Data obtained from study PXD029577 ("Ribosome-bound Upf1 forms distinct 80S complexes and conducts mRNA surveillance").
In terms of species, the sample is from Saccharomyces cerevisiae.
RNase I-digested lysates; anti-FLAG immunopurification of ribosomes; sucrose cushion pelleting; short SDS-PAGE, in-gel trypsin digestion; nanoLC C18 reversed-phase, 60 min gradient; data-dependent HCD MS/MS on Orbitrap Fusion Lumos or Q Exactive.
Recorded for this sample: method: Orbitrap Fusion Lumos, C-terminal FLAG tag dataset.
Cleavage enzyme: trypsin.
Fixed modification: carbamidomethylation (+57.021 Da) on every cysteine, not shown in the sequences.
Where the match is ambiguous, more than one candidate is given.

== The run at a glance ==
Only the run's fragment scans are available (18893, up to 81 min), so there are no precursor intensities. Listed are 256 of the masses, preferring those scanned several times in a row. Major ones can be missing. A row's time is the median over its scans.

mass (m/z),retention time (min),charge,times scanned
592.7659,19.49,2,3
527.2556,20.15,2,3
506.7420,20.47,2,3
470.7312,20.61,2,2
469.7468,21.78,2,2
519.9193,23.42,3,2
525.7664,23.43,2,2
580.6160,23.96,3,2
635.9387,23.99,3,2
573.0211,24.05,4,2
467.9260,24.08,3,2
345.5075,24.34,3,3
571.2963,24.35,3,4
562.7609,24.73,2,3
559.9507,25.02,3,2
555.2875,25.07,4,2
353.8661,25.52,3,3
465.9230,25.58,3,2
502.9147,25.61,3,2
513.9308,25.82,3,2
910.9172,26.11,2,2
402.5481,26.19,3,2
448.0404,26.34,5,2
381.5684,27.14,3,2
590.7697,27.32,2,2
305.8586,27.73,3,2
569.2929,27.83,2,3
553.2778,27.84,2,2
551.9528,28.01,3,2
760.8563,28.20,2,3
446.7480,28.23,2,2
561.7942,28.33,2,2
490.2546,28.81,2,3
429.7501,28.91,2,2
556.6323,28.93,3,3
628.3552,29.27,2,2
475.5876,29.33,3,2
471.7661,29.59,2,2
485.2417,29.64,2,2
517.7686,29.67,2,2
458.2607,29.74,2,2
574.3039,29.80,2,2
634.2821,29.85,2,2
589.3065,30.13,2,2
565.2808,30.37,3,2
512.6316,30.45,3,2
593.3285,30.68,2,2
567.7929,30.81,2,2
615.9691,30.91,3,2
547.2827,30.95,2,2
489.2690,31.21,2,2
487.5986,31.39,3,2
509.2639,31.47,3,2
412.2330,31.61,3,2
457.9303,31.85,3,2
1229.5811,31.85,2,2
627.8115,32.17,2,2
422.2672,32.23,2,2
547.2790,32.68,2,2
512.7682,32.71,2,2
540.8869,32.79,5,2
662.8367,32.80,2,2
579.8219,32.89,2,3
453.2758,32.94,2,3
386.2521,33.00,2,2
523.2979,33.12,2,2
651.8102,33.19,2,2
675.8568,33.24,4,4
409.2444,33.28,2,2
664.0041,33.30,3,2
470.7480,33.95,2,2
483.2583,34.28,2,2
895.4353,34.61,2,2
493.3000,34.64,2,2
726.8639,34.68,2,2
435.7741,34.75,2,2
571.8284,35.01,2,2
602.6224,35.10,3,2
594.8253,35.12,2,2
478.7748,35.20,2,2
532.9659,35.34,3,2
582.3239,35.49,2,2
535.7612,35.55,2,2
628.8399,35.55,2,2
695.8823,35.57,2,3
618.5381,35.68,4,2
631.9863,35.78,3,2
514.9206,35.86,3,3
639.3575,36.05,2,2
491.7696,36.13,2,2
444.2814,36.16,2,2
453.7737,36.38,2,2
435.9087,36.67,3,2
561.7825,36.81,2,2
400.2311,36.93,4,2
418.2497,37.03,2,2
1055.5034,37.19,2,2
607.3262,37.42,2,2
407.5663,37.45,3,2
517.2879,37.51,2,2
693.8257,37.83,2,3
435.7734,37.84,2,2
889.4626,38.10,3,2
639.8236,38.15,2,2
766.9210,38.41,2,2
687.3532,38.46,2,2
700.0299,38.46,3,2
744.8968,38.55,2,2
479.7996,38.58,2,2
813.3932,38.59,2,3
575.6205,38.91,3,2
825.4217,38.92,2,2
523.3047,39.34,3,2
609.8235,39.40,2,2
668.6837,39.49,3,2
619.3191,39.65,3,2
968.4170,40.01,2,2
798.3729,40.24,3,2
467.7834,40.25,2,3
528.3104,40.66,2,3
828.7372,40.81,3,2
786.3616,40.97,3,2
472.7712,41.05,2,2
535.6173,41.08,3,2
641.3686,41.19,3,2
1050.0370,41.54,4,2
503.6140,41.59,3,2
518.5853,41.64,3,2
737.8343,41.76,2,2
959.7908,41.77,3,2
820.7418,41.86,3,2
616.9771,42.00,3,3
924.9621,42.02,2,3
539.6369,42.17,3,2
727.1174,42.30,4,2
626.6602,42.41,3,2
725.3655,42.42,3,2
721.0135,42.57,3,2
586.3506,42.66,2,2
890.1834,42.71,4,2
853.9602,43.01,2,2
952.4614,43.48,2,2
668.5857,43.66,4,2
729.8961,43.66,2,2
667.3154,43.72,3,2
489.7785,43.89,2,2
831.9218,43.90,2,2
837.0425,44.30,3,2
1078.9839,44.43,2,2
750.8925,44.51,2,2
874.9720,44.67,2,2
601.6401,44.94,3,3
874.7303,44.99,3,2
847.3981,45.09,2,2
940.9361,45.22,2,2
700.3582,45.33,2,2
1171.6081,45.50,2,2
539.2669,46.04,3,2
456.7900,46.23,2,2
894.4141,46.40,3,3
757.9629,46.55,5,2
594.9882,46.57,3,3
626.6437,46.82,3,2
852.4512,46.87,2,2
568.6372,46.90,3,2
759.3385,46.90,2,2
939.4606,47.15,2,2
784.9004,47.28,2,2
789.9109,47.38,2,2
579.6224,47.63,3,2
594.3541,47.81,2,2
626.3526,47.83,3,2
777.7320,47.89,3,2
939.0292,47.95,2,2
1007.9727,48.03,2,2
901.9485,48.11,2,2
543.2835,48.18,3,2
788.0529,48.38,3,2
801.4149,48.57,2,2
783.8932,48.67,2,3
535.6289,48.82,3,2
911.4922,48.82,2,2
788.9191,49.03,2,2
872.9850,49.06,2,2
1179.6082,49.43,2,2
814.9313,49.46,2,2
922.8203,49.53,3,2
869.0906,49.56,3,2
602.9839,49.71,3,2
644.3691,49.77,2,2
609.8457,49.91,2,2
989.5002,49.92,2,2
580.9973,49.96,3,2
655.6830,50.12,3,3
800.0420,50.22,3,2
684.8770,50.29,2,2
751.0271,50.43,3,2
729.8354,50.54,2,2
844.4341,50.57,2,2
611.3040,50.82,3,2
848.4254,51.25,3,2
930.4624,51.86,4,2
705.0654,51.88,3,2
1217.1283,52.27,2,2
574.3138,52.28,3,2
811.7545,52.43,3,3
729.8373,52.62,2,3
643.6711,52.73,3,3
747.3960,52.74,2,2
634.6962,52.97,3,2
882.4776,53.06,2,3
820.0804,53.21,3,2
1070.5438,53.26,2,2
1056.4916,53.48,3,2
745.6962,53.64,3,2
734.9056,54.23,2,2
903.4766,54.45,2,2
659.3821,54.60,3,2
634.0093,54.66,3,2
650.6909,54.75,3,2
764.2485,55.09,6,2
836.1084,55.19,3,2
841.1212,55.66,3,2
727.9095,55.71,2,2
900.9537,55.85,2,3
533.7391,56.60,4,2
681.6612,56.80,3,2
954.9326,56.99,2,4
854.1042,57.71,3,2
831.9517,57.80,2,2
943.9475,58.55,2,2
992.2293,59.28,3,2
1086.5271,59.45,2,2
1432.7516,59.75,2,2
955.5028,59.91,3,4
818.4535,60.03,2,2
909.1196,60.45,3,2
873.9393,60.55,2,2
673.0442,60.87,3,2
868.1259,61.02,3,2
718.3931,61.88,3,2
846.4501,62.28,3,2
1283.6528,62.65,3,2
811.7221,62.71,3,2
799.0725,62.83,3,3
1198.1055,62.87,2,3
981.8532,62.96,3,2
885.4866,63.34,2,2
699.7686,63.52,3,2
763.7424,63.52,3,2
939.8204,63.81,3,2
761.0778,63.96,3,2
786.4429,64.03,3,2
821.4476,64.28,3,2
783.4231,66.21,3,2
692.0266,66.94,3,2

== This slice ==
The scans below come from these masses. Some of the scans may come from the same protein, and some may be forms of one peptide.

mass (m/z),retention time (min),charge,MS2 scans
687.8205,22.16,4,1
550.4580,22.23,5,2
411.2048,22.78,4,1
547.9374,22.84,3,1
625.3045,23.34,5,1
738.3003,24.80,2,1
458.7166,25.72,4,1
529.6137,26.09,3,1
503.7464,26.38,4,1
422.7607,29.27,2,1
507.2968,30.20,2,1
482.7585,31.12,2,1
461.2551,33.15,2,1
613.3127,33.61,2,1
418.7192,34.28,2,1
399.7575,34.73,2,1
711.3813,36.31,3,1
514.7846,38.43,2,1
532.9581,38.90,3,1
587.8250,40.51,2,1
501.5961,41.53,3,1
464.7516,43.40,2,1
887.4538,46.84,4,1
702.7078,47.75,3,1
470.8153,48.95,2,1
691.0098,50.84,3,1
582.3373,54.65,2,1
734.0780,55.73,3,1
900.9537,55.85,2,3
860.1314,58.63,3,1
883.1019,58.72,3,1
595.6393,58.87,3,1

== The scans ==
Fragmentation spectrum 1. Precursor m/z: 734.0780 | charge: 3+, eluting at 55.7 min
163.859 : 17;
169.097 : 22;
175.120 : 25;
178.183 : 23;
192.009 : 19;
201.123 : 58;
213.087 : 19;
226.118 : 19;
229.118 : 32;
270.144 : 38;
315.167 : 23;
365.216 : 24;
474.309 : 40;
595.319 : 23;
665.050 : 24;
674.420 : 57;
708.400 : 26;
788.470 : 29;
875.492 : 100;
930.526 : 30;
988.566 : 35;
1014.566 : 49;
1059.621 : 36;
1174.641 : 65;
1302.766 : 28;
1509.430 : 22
Explained peaks: 169.097 int(PA), 175.120 y1, 201.123 int(LS), 270.144 b3, 315.167 int(KDA), 474.309 y4, 674.420 y6, 788.470 y7, 875.492 y8, 930.526 y17++, 988.566 y9, 1014.566 y19++, 1059.621 y10, 1174.641 y11
Possible peptides: {"ATPATLTELKDALSNSILSVR": "99%"}

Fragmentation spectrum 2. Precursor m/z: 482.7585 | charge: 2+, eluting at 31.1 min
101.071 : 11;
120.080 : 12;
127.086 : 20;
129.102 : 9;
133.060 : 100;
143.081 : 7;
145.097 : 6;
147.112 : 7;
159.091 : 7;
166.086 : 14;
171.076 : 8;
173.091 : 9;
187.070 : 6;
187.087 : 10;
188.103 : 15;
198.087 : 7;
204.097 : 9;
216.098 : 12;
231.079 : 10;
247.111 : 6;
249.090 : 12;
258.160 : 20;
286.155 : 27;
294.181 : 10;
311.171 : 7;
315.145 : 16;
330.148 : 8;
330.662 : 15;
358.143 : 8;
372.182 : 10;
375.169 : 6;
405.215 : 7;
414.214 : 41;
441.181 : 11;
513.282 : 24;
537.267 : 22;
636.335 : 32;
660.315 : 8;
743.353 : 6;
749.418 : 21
Explained peaks: 101.071 immonium Q, 120.080 immonium F, 129.102 y1-H2O, 147.112 y1, 188.103 a2, 198.087 b2-H2O, 216.098 b2, 294.181 y2, 311.171 b3-H2O, 405.215 y3-NH3, 537.267 y4, 636.335 y5, 749.418 y6
Possible peptides: {"NTLVDQFK": "99%"}

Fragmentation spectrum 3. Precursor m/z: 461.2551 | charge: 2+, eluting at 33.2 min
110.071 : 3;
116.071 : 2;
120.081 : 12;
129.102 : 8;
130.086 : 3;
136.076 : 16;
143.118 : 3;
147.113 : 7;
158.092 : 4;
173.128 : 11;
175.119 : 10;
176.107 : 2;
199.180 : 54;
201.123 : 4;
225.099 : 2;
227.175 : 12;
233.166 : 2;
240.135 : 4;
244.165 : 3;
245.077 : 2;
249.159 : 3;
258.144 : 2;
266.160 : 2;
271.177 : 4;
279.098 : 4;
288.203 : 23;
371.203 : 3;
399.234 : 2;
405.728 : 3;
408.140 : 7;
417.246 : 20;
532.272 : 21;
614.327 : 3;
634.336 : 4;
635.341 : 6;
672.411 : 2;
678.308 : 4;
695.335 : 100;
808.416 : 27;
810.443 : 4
Explained peaks: 136.076 immonium Y, 158.092 y1-NH3, 175.119 y1, 199.180 a2, 227.175 b2, 245.077 int(DE), 271.177 y2-NH3, 279.098 int(YD), 288.203 y2, 399.234 y3-H2O, 408.140 int(YDE), 417.246 y3, 532.272 y4, 678.308 y5-NH3, 695.335 y5, 808.416 y6
Possible peptides: {"LLYDEIR": "99%"}

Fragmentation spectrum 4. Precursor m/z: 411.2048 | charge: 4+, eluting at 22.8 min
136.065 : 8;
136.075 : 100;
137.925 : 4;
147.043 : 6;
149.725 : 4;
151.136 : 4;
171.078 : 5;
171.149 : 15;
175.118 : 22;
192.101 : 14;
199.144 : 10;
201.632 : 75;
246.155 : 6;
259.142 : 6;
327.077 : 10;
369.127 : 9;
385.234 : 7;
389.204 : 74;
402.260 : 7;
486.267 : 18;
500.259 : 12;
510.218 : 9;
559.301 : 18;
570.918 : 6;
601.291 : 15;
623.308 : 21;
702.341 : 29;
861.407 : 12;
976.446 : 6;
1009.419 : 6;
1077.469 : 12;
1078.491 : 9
Explained peaks: 136.075 immonium Y, 175.118 y1, 201.632 y3++, 259.142 y4++, 385.234 y3-NH3, 389.204 y6++, 402.260 y3, 486.267 int(DTLR), 500.259 y4-NH3
Possible peptides: {"YTDTLRDPYDARR": "90%"}

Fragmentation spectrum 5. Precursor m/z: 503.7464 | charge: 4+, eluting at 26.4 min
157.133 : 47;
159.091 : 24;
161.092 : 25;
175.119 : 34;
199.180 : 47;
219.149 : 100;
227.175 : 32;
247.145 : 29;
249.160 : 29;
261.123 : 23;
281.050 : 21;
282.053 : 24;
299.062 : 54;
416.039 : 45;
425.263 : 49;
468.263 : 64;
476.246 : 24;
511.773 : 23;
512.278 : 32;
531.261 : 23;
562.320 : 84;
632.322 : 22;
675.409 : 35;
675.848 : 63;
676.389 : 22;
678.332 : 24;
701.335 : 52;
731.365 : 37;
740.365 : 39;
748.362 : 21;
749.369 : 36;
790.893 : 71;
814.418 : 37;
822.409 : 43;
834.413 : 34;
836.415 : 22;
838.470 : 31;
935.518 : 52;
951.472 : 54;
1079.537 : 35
Explained peaks: 175.119 y1, 199.180 a2, 227.175 b2, 425.263 y3, 468.263 y7++, 511.773 y8++, 562.320 y4, 675.409 y5, 838.470 y6, 935.518 y7
Possible peptides: {"ILESCADSNSPYIHHLR": "99%"}

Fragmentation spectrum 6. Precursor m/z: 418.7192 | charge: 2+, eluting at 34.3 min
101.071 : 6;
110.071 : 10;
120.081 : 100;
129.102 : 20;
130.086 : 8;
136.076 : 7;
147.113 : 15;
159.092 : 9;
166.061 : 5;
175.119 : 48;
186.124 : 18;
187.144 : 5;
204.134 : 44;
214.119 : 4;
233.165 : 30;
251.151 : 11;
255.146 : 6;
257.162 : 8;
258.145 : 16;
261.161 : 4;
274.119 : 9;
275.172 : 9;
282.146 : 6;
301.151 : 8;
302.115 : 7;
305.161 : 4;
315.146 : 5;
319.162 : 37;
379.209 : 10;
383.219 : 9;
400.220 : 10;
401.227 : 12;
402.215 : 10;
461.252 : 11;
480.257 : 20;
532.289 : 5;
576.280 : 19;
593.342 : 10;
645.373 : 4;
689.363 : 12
Explained peaks: 110.071 immonium H, 129.102 y1-H2O, 130.086 y1-NH3, 147.113 y1, 251.151 b2, 261.161 y2, 576.280 b5
Possible peptides: {"HINPNNK": "25%", "something unlisted": "75%"}

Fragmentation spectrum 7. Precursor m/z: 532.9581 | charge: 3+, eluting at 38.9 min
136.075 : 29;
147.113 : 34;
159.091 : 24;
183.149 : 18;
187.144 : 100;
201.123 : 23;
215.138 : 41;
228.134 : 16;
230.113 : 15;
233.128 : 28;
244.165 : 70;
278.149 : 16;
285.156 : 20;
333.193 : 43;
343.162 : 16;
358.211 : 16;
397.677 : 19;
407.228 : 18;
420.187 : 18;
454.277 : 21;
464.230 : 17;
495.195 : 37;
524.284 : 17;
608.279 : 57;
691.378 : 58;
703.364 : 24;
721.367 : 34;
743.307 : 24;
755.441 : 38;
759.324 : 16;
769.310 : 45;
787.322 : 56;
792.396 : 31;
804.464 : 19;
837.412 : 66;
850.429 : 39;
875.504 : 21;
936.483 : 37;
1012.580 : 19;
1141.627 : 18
Explained peaks: 147.113 y1, 228.134 b2, 343.162 b3, 454.277 y4, 755.441 y7, 1012.580 y10, 1141.627 y11
Possible peptides: {"LNDIEGSLSTIGLHK": "90%"}
Likely interfering peptide: NNHELIALGNIYPK, 3+, precursor 532.62. Ions: 244.165 y2, 407.228 y3, 495.195 b4, 608.279 b5, 691.378 y6, 721.367 b6, 792.396 b7, 804.464 y7, 875.504 y8

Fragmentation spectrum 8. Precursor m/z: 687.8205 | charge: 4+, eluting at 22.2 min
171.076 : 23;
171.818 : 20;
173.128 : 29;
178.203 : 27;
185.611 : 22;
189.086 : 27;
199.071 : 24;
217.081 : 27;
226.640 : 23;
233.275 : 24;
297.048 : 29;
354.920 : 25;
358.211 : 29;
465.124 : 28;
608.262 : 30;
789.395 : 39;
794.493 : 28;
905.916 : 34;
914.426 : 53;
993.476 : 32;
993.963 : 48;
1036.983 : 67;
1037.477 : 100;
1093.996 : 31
Explained peaks: 171.076 b2-H2O, 189.086 b2, 789.395 y14++, 905.916 y16-NH3++, 914.426 y16++, 993.476 y18++, 1036.983 y19++, 1037.477 y19++ M+1
Possible peptides: {"STDTASLSSASYNNYHTHHTAANLGK": "60%", "something unlisted": "40%"}

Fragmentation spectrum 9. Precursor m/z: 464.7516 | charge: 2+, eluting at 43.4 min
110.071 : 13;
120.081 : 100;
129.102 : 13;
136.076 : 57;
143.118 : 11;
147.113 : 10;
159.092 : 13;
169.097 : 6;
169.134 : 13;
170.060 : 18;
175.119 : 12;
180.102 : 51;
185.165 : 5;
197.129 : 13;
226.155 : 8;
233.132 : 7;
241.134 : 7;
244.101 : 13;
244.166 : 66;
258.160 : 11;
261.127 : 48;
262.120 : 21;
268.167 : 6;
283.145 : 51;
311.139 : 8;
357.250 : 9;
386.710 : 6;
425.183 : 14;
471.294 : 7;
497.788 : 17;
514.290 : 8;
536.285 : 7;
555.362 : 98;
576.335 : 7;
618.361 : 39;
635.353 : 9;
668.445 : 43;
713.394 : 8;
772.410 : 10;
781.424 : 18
Explained peaks: 120.081 immonium F, 129.102 y1-H2O, 136.076 immonium Y, 147.113 y1, 226.155 y2-H2O, 244.166 y2, 262.120 int(FN), 283.145 a2, 311.139 b2, 357.250 y3, 425.183 int(YFN), 471.294 y4, 618.361 y5, 781.424 y6
Possible peptides: {"FYFNLPK": "99%"}

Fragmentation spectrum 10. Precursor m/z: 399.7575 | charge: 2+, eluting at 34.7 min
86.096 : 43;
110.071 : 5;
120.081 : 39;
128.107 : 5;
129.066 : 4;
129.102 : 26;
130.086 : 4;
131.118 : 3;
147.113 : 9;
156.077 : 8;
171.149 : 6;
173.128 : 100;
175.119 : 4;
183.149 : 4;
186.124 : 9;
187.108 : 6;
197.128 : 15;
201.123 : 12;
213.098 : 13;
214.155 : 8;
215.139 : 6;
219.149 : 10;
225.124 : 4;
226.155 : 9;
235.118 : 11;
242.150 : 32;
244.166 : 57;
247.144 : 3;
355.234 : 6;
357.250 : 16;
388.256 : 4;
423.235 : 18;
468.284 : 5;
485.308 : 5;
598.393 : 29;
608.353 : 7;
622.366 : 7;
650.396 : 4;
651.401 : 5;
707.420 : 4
Explained peaks: 86.096 immonium L/I, 129.102 y1-H2O, 130.086 y1-NH3, 147.113 y1, 173.128 a2, 201.123 b2, 214.155 int(LQ-CO), 226.155 y2-H2O, 242.150 int(LQ), 244.166 y2, 355.234 int(ILQ), 357.250 y3, 468.284 y4-NH3, 485.308 y4, 598.393 y5
Possible peptides: {"SILQLPK": "90%"}

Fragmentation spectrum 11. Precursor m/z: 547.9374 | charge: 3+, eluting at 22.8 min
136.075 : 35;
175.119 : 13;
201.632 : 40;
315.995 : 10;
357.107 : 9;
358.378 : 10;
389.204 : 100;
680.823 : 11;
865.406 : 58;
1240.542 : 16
The same neutral mass as scan 4, in a different charge state and at about the same time. Shared peaks include that scan's y1, y3++ and y6++.
Explained peaks: 136.075 immonium Y, 175.119 y1, 201.632 y3++, 389.204 y6++, 865.406 b7, 1240.542 b10
Possible peptides: {"YTDTLRDPYDARR": "90%"}

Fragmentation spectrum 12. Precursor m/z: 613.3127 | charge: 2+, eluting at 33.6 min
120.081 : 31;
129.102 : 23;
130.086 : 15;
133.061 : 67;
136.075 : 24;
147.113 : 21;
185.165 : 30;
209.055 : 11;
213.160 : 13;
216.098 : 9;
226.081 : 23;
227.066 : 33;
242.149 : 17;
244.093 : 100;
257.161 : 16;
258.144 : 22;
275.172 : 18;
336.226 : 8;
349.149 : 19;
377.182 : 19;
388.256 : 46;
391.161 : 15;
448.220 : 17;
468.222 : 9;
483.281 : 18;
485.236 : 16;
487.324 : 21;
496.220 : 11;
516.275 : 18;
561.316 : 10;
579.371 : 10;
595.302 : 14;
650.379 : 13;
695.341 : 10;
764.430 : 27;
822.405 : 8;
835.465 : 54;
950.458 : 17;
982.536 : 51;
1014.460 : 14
Explained peaks: 120.081 immonium F, 129.102 y1-H2O, 130.086 y1-NH3, 136.075 immonium Y, 147.113 y1, 185.165 int(VI-CO), 213.160 int(VI), 216.098 a2, 226.081 b2-H2O, 227.066 b2-NH3, 242.149 int(IQ), 244.093 b2, 257.161 y2-H2O, 258.144 y2-NH3, 275.172 y2, 349.149 int(ANY), 377.182 int(NYV), 388.256 y3, 391.161 b3, 448.220 int(ANYV), 487.324 y4, 496.220 int(FANY), 764.430 y6, 835.465 y7, 982.536 y8
Possible peptides: {"DQFANYVIQK": "99%"}

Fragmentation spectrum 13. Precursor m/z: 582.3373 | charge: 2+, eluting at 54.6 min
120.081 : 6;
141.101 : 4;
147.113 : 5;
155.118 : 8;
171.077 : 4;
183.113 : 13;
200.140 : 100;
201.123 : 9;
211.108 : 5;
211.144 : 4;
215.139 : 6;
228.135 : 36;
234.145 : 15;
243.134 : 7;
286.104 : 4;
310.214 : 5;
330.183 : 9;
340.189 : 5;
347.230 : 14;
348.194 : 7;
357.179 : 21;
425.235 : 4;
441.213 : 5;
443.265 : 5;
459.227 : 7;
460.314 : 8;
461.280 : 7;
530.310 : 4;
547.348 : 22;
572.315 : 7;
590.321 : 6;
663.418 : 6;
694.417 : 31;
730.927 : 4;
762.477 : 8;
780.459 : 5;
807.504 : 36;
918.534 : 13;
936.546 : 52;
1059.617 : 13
Explained peaks: 120.081 immonium F, 147.113 y1, 183.113 int(SL-H2O), 200.140 a2, 201.123 int(SL), 211.108 b2-NH3, 215.139 int(LE-CO), 228.135 b2, 234.145 y2, 243.134 int(LE), 330.183 int(LFS-H2O), 347.230 y3, 348.194 int(LFS), 357.179 b3, 460.314 y4, 461.280 int(LFSL), 547.348 y5, 694.417 y6, 807.504 y7, 918.534 y8-H2O, 936.546 y8
Possible peptides: {"NLELFSLLSK": "99%"}

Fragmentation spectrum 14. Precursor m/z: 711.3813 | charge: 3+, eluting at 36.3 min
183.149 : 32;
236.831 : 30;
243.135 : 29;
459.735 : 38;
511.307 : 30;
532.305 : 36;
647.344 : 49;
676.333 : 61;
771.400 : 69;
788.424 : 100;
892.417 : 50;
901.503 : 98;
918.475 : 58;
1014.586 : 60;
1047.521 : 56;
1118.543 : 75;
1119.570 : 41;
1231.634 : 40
Explained peaks: 459.735 b8++, 532.305 y4, 676.333 b6, 771.400 b7-H2O, 788.424 y6, 901.503 y7, 918.475 b8, 1014.586 y8, 1047.521 b9, 1118.543 b10, 1231.634 b11
Possible peptides: {"KFSQNAIEEALIQQEQKK": "90%"}

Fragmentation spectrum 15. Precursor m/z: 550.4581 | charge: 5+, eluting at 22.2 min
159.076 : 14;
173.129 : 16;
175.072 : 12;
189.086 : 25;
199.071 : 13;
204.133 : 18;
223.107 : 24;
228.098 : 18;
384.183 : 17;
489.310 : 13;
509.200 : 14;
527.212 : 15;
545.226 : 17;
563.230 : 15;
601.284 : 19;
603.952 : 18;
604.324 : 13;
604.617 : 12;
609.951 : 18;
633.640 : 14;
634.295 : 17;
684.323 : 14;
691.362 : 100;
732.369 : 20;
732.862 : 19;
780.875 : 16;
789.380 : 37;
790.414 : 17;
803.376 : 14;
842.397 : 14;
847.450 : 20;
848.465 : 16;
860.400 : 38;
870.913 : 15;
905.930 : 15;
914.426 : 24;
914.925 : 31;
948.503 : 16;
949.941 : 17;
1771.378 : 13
Explained peaks: 189.086 b2, 204.133 y2, 545.226 b6-H2O, 563.230 b6, 609.951 y16+++, 633.640 y17+++, 780.875 y14-NH3++, 789.380 y14++, 870.913 y15++, 914.426 y16++, 914.925 y16++ M+1, 948.503 y9, 949.941 y17++
Possible peptides: {"STDTASLSSASYNNYHTHHTAANLGK": "90%"}

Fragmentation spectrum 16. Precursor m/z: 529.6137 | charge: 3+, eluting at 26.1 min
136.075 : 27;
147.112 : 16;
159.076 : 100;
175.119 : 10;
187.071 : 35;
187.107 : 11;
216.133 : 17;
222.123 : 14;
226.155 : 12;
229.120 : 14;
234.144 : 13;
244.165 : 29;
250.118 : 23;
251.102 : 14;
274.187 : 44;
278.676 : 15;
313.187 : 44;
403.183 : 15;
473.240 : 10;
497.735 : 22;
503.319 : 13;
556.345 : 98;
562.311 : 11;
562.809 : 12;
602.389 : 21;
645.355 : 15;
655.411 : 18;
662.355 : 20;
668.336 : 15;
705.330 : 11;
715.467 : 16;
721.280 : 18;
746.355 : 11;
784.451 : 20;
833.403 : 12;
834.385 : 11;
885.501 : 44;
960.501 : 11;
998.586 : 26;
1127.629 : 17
Explained peaks: 147.112 y1, 159.076 a2, 187.071 b2, 187.107 int(SV), 216.133 int(SK), 226.155 y2-H2O, 229.120 int(VE), 244.165 y2, 278.676 y5++, 313.187 int(PSK), 403.183 int(SSVE), 556.345 y5, 655.411 y6, 784.451 y7, 885.501 y8, 998.586 y9, 1127.629 y10
Possible peptides: {"DASSVELTEVPSKPK": "99%"}

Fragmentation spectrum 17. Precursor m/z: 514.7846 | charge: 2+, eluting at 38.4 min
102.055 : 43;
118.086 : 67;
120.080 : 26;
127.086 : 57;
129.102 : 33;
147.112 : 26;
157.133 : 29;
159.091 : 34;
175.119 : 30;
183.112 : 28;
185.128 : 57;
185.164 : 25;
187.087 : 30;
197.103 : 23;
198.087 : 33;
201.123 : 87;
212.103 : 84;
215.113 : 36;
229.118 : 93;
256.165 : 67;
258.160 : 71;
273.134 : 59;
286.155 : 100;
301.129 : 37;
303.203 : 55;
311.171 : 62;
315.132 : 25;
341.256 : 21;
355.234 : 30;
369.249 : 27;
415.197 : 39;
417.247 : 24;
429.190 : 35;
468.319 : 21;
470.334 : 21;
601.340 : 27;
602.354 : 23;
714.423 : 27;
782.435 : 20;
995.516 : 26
Explained peaks: 102.055 immonium E, 118.086 y1, 157.133 a2, 185.128 b2, 229.118 y2-H2O, 256.165 b3, 315.132 int(ENA), 341.256 a4, 355.234 int(AALV), 369.249 b4, 468.319 b5, 782.435 b8
Possible peptides: {"LAALVENAEV": "99%"}

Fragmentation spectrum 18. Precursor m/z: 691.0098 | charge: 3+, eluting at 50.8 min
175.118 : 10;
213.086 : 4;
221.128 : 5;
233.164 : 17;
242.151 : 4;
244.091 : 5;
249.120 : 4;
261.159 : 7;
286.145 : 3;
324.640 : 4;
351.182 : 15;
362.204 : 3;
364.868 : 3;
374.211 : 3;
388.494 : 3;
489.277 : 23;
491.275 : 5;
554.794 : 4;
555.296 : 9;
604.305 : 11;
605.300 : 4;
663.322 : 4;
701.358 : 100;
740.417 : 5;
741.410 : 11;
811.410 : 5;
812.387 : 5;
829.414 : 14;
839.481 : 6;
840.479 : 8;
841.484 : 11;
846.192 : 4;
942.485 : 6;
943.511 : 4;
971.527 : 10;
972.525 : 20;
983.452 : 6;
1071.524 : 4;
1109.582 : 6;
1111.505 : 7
Explained peaks: 175.118 y1, 213.086 int(PD), 221.128 int(FT-CO), 233.164 a2, 242.151 int(LQ), 244.091 int(NE), 249.120 int(FT), 261.159 b2, 351.182 y6++, 362.204 b3, 489.277 y4, 604.305 y5, 701.358 y6, 811.410 y7-H2O, 812.387 y7-NH3, 829.414 y7, 942.485 y8, 983.452 b8-NH3, 1111.505 b9-H2O
Possible peptides: {"LFTFFTNEELQPDSVQR": "99%"}

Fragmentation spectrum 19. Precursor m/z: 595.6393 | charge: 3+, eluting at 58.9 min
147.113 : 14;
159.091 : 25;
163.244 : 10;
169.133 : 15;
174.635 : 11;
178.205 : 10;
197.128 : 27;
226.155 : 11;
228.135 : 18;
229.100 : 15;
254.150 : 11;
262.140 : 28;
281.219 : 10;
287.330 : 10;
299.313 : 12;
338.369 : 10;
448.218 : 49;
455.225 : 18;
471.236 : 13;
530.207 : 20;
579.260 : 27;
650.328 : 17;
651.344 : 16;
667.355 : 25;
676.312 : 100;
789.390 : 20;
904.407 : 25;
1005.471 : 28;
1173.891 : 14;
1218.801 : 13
Explained peaks: 147.113 y1, 159.091 immonium W, 169.133 int(PV-CO), 197.128 int(PV), 228.135 b2, 229.100 int(PM), 254.150 int(GPV), 262.140 y2, 448.218 y3, 471.236 b4, 530.207 int(PMWD), 579.260 y4, 650.328 b6-NH3, 667.355 b6, 676.312 y5, 789.390 y6, 1005.471 y8
Possible peptides: {"INWGPVLTDLPMWDK": "99%"}

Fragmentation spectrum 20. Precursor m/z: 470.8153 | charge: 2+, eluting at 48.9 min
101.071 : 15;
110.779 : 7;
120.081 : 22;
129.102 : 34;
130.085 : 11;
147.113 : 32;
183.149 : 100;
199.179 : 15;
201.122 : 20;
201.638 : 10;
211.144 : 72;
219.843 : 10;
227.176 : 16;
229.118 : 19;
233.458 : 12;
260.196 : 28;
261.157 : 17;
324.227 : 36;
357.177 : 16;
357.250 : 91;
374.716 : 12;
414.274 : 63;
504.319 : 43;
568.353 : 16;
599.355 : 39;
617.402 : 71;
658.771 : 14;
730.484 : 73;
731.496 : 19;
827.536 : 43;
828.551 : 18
Explained peaks: 120.081 immonium F, 129.102 y1-H2O, 130.085 y1-NH3, 147.113 y1, 183.149 a2, 199.179 int(II-CO), 211.144 b2, 227.176 int(II), 260.196 y2, 324.227 b3, 357.250 y3, 414.274 y7++, 504.319 y4, 568.353 int(PIIFP), 617.402 y5, 730.484 y6, 827.536 y7
Possible peptides: {"IPIIFPLK": "99%"}

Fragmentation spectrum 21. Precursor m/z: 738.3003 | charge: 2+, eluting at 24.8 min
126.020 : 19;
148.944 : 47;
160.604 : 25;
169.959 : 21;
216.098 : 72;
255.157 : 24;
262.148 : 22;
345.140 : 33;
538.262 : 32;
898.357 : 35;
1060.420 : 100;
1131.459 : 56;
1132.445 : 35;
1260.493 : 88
Explained peaks: 216.098 b2, 262.148 y2, 345.140 b3, 538.262 y4, 1060.420 y8, 1131.459 y9, 1260.493 y10
Possible peptides: {"SQEAYEDDEFSR": "90%"}

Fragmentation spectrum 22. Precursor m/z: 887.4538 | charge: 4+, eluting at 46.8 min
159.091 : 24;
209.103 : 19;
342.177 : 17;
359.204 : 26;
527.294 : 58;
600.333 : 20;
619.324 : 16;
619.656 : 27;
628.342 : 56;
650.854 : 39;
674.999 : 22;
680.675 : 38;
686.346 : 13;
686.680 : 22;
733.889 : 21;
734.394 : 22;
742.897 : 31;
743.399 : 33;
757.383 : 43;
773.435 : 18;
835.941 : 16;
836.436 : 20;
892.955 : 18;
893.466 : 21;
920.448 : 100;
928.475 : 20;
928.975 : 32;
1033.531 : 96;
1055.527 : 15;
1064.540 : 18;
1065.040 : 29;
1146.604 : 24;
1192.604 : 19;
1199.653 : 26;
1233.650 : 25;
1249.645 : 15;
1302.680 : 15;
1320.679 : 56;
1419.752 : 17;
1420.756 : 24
Explained peaks: 159.091 immonium W, 209.103 b2, 342.177 y3-NH3, 359.204 y3, 527.294 y5, 600.333 b11++, 619.324 b17+++, 619.656 b17+++ M+1, 628.342 y6, 650.854 b12++, 686.346 b19+++, 686.680 b19+++ M+1, 733.889 b14-H2O++, 734.394 b14-H2O++ M+1, 742.897 b14++, 743.399 b14++ M+1, 757.383 y7, 773.435 b7, 835.941 b15++, 836.436 b15++ M+1, 892.955 b16++, 920.448 y8, 928.475 b17++, 928.975 b17++ M+1, 1033.531 y9, 1055.527 b20-H2O++, 1064.540 b20++, 1065.040 b20++ M+1, 1146.604 y10, 1199.653 b11, 1233.650 y11, 1302.680 y12-H2O, 1320.679 y12, 1419.752 y13, 1420.756 y13 M+1
Possible peptides: {"HATRPPLPTLDTPSWNANSAVSSIIYETPAPSR": "99%"}

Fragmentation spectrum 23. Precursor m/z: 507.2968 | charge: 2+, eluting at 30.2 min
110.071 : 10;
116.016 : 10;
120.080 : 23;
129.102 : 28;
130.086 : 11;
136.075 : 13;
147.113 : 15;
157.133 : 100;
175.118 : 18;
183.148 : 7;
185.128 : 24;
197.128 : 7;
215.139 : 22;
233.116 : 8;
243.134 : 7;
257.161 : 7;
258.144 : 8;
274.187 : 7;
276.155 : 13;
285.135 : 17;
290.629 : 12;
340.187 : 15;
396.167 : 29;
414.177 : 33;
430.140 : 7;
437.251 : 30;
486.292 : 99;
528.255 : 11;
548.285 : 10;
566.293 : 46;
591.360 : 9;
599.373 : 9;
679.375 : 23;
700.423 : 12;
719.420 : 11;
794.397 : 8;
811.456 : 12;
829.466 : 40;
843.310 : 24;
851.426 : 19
Explained peaks: 129.102 y1-H2O, 130.086 y1-NH3, 147.113 y1, 157.133 a2, 185.128 b2, 197.128 int(TI-H2O), 215.139 int(TI), 243.134 int(IE), 258.144 y2-H2O, 276.155 y2, 340.187 int(PIE), 486.292 y4, 599.373 y5, 700.423 y6, 811.456 y7-H2O, 829.466 y7
Possible peptides: {"AIETIPIEK": "99%"}

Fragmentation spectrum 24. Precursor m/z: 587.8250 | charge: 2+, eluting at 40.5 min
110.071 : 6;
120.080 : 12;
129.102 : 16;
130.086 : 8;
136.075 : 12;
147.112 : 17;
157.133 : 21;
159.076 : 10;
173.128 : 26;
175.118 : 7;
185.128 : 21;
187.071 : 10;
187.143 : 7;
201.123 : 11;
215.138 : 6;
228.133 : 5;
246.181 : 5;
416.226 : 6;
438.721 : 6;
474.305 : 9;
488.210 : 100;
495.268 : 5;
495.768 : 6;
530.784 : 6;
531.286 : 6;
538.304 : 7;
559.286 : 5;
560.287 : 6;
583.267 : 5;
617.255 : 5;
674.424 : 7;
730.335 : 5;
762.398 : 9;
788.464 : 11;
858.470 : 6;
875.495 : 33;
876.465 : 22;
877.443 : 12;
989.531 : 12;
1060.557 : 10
Relative to scan 1, this peptide measures about 1025.58 Da lighter. The peaks in common include that scan's y1, y4, y6, y7 and y8.
Explained peaks: 159.076 a2, 175.118 y1, 187.071 b2, 474.305 y4, 674.424 y6, 788.464 y7, 858.470 y8-NH3, 875.495 y8
Possible peptides: {"DALSNSILSVR": "99%"}

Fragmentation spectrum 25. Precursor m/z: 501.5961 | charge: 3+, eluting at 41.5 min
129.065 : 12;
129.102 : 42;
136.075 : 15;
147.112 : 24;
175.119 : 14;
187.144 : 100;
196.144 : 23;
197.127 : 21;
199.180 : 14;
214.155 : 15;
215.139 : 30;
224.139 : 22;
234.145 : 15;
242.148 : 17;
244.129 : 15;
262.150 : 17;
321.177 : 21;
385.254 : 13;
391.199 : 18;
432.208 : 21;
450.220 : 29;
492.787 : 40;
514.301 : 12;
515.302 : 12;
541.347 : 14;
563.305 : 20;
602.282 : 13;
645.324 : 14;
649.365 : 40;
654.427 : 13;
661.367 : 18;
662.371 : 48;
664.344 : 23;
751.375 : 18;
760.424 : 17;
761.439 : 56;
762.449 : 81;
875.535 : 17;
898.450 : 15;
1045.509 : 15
Explained peaks: 129.102 y1-H2O, 147.112 y1, 187.144 a2, 197.127 b2-H2O, 215.139 b2, 234.145 y2, 321.177 y3, 391.199 int(DKF), 432.208 y4-H2O, 450.220 y4, 563.305 y5, 664.344 y6, 751.375 y7, 898.450 y8, 1045.509 y9
Possible peptides: {"TLDKFFSTIESSK": "99%"}
Likely interfering peptide: GALLNQFIK, 2+, precursor 502.30. Ions: 129.065 b2, 242.148 b3, 649.365 y5, 762.449 y6, 875.535 y7

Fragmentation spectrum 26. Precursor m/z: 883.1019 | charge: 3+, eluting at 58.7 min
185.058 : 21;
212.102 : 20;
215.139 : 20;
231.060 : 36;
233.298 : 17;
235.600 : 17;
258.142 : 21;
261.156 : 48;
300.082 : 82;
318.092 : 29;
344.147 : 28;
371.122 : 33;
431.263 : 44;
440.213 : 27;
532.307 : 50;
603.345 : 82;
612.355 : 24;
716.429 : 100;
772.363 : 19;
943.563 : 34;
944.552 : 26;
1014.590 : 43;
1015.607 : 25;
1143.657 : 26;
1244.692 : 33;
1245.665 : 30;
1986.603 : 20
Explained peaks: 215.139 int(LT), 231.060 b2, 258.142 y5-NH3++, 261.156 y2, 300.082 b3-H2O, 318.092 b3, 344.147 int(VDE), 371.122 b4-H2O, 431.263 y4, 532.307 y5, 603.345 y6, 716.429 y7, 943.563 y9, 1014.590 y10, 1244.692 y12
Possible peptides: {"DDSASSGIVDEVDLTEANILATGLNK": "90%"}

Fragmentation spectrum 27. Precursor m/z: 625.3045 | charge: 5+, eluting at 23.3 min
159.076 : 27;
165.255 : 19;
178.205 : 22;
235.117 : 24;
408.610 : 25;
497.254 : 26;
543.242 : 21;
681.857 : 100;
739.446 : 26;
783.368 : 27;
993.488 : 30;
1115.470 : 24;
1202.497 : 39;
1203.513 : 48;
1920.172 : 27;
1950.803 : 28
Explained peaks: 159.076 b2, 681.857 y13++, 739.446 y7, 1115.470 b12-H2O
Possible peptides: {"SAGTEISSSESPDKATPDPHSNSTIAGHTLK": "60%", "something unlisted": "40%"}

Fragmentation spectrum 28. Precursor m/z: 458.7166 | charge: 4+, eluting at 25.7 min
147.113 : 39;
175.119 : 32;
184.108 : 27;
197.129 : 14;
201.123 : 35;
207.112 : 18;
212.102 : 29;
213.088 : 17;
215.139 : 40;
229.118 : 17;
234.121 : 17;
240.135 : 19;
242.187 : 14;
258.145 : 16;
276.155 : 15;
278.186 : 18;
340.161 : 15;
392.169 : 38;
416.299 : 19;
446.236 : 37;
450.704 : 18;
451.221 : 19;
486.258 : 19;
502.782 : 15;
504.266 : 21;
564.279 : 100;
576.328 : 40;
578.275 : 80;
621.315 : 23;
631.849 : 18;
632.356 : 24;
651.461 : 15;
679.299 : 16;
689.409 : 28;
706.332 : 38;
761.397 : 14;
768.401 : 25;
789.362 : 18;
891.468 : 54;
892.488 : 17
Explained peaks: 147.113 y1, 258.145 y2-H2O, 276.155 y2, 486.258 y4-H2O, 504.266 y4, 632.356 y5, 761.397 y6
Possible peptides: {"NNSFEHDNLEKDIEK": "90%"}
Likely interfering peptide: LKEISDICIKR, 3+, precursor 458.93. Ions: 175.119 y1, 242.187 b2, 416.299 y3, 576.328 y4, 689.409 y5, 891.468 y7

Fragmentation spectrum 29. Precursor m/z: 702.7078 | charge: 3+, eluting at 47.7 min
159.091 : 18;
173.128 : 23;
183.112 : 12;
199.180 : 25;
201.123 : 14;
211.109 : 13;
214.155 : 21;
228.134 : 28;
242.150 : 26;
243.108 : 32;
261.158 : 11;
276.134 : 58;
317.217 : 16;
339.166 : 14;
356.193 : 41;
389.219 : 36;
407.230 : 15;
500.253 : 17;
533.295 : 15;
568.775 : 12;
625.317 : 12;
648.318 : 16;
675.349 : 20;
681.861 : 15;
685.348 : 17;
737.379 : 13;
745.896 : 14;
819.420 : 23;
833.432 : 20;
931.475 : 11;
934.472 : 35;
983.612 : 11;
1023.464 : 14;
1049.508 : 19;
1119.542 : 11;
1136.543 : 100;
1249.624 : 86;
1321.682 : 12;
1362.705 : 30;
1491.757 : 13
Explained peaks: 173.128 int(IS-CO), 183.112 int(IS-H2O), 201.123 int(IS), 211.109 b2-NH3, 214.155 int(QL-CO), 228.134 b2, 242.150 int(QL), 243.108 int(NQ), 261.158 int(LF), 276.134 int(FQ), 317.217 y3, 339.166 b3-NH3, 356.193 b3, 389.219 int(QLF), 533.295 y5, 568.775 y11++, 625.317 y12++, 648.318 y6, 681.861 y13++, 737.379 y14-NH3++, 745.896 y14++, 819.420 y15++, 833.432 y8, 931.475 y17-NH3++, 934.472 y9, 1049.508 y10, 1136.543 y11, 1249.624 y12, 1362.705 y13
Possible peptides: {"INQLFQIISDTGKDSEGLK": "99%"}

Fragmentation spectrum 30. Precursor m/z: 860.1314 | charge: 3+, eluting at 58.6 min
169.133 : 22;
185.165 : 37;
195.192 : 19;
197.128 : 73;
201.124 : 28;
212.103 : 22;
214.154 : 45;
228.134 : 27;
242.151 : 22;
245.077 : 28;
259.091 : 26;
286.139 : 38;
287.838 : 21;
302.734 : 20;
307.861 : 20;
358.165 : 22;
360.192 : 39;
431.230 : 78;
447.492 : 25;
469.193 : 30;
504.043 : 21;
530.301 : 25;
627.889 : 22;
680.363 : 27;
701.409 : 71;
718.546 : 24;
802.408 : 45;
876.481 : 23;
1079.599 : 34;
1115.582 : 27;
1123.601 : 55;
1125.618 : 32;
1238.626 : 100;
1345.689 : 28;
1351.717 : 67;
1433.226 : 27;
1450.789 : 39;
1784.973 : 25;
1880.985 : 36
Explained peaks: 214.154 a2, 242.151 b2, 360.192 int(PVY), 431.230 int(PVYA), 469.193 b4-NH3, 680.363 b6-H2O, 876.481 b8-H2O, 1123.601 y9, 1238.626 y10, 1351.717 y11, 1450.789 y12, 1880.985 y16
Possible peptides: {"QIEDLVPVYAVLDYTNSEIIKR": "90%"}

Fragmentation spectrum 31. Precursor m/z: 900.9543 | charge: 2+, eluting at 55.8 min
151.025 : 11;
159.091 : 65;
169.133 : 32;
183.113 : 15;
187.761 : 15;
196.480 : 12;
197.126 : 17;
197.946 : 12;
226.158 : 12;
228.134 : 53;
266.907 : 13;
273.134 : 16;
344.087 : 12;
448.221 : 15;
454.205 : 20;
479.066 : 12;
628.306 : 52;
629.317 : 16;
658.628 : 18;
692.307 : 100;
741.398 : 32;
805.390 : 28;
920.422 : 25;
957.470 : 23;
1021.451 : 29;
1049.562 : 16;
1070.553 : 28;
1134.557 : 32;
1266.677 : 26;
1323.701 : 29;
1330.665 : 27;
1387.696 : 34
Relative to scan 19, the neutral mass is about 16.00 Da heavier. The peaks in common include scan 19's b2 and y3. Shifted by that mass: that scan's y5 to 692.307, y6 to 805.390, y8 to 1021.451.
Explained peaks: 159.091 immonium W, 228.134 b2, 448.221 y3, 454.205 b4-NH3, 628.306 y5-CH4SO, 692.307 y5, 741.398 y6-CH4SO, 805.390 y6, 920.422 y7, 957.470 y8-CH4SO, 1021.451 y8, 1070.553 y9-CH4SO, 1134.557 y9, 1266.677 y11-CH4SO, 1323.701 y12-CH4SO, 1330.665 y11, 1387.696 y12
Possible peptides: {"INWGPVLTDLPM[Oxidation]WDK": "99%"}

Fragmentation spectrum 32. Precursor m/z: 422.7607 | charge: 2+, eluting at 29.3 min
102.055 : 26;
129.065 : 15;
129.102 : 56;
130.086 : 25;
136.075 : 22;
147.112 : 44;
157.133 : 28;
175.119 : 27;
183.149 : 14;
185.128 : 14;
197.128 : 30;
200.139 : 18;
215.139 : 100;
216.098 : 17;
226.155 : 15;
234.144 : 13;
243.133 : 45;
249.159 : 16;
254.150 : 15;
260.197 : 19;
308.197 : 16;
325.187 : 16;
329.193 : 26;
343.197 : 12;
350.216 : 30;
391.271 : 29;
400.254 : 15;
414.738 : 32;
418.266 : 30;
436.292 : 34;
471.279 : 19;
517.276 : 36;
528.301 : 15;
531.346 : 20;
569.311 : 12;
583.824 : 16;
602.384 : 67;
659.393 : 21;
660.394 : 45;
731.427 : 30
Explained peaks: 102.055 immonium E, 129.102 y1-H2O, 130.086 y1-NH3, 147.112 y1, 215.139 a2, 243.133 b2, 260.197 y2, 343.197 int(ALGT), 400.254 y4-H2O, 418.266 y4, 531.346 y5, 602.384 y6, 731.427 y7
Possible peptides: {"LEALGTLK": "99%"}

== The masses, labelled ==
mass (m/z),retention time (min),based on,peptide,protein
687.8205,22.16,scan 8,STDTASLSSASYNNYHTHHTAANLGK (uncertain),"PUF3, if the peptide is right"
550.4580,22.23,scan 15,STDTASLSSASYNNYHTHHTAANLGK,PUF3
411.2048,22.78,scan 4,YTDTLRDPYDARR,OLE1
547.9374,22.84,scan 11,YTDTLRDPYDARR,OLE1
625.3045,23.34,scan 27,SAGTEISSSESPDKATPDPHSNSTIAGHTLK (uncertain),"SPP41, if the peptide is right"
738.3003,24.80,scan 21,SQEAYEDDEFSR,SPP41
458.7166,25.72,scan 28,NNSFEHDNLEKDIEK,RQC2
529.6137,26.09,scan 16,DASSVELTEVPSKPK,SPP41
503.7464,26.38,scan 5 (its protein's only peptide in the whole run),ILESCADSNSPYIHHLR,COG2 (rests on one peptide)
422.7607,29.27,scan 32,LEALGTLK,RQC2
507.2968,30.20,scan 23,AIETIPIEK,PUF3
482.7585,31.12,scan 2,NTLVDQFK,PUF3
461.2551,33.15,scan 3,LLYDEIR,MRP4
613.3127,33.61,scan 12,DQFANYVIQK,PUF3
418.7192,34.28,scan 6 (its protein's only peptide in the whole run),HINPNNK (only a guess),"MUD1, if the peptide is right (rests on one peptide)"
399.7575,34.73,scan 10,SILQLPK,-
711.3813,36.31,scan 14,KFSQNAIEEALIQQEQKK,OLE1
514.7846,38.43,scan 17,LAALVENAEV,PUF3
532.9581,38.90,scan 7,LNDIEGSLSTIGLHK,SPP41
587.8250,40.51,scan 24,DALSNSILSVR,SRB2
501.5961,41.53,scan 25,TLDKFFSTIESSK,RQC2
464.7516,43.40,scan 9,FYFNLPK,SEC5
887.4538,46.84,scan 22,HATRPPLPTLDTPSWNANSAVSSIIYETPAPSR,ILV6
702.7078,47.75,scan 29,INQLFQIISDTGKDSEGLK,SEC5
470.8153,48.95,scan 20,IPIIFPLK,SPP41
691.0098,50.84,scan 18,LFTFFTNEELQPDSVQR,YCF1
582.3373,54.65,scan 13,NLELFSLLSK,SEC5
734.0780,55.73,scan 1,ATPATLTELKDALSNSILSVR,SRB2
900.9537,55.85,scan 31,INWGPVLTDLPM[Oxidation]WDK,OLE1
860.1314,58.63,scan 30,QIEDLVPVYAVLDYTNSEIIKR,ILV6
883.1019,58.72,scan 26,DDSASSGIVDEVDLTEANILATGLNK,OLE1
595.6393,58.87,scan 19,INWGPVLTDLPMWDK,OLE1

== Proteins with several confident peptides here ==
- Scans 1 and 24: 2 peptides of Mediator of RNA polymerase II transcription subunit 20 (SRB2, P34162). These scans cover residues 12-32 of its 210 residues.
- Scans 2, 12, 15, 17 and 23: 5 peptides of mRNA-binding protein PUF3 (PUF3, Q07807). These scans cover residues 112-137, 605-612, 667-675, 820-829 and 870-879 of its 879 residues. Scan 8 may belong here too.
- Scans 4, 11, 14, 19, 26 and 31: 4 peptides of Acyl-CoA desaturase 1 (OLE1, P21147). These scans cover residues 18-43, 204-216, 375-392 and 400-414 of its 510 residues.
- Scans 7, 16, 20 and 21: 4 peptides of Protein SPP41 (SPP41, P38904). These scans cover residues 415-426, 561-575, 733-747 and 1142-1149 of its 1435 residues. Scan 27 may belong here too.
- Scans 9, 13 and 29: 3 peptides of Exocyst complex component SEC5 (SEC5, P89102). These scans cover residues 235-241, 409-427 and 798-807 of its 971 residues.
- Scans 22 and 30: 2 peptides of Acetolactate synthase small subunit, mitochondrial (ILV6, P25605). These scans cover residues 40-72 and 138-159 of its 309 residues.
- Scans 25, 28 and 32: 3 peptides of Ribosome quality control complex subunit 2 (RQC2, Q12532). These scans cover residues 336-348, 778-792 and 863-870 of its 1038 residues.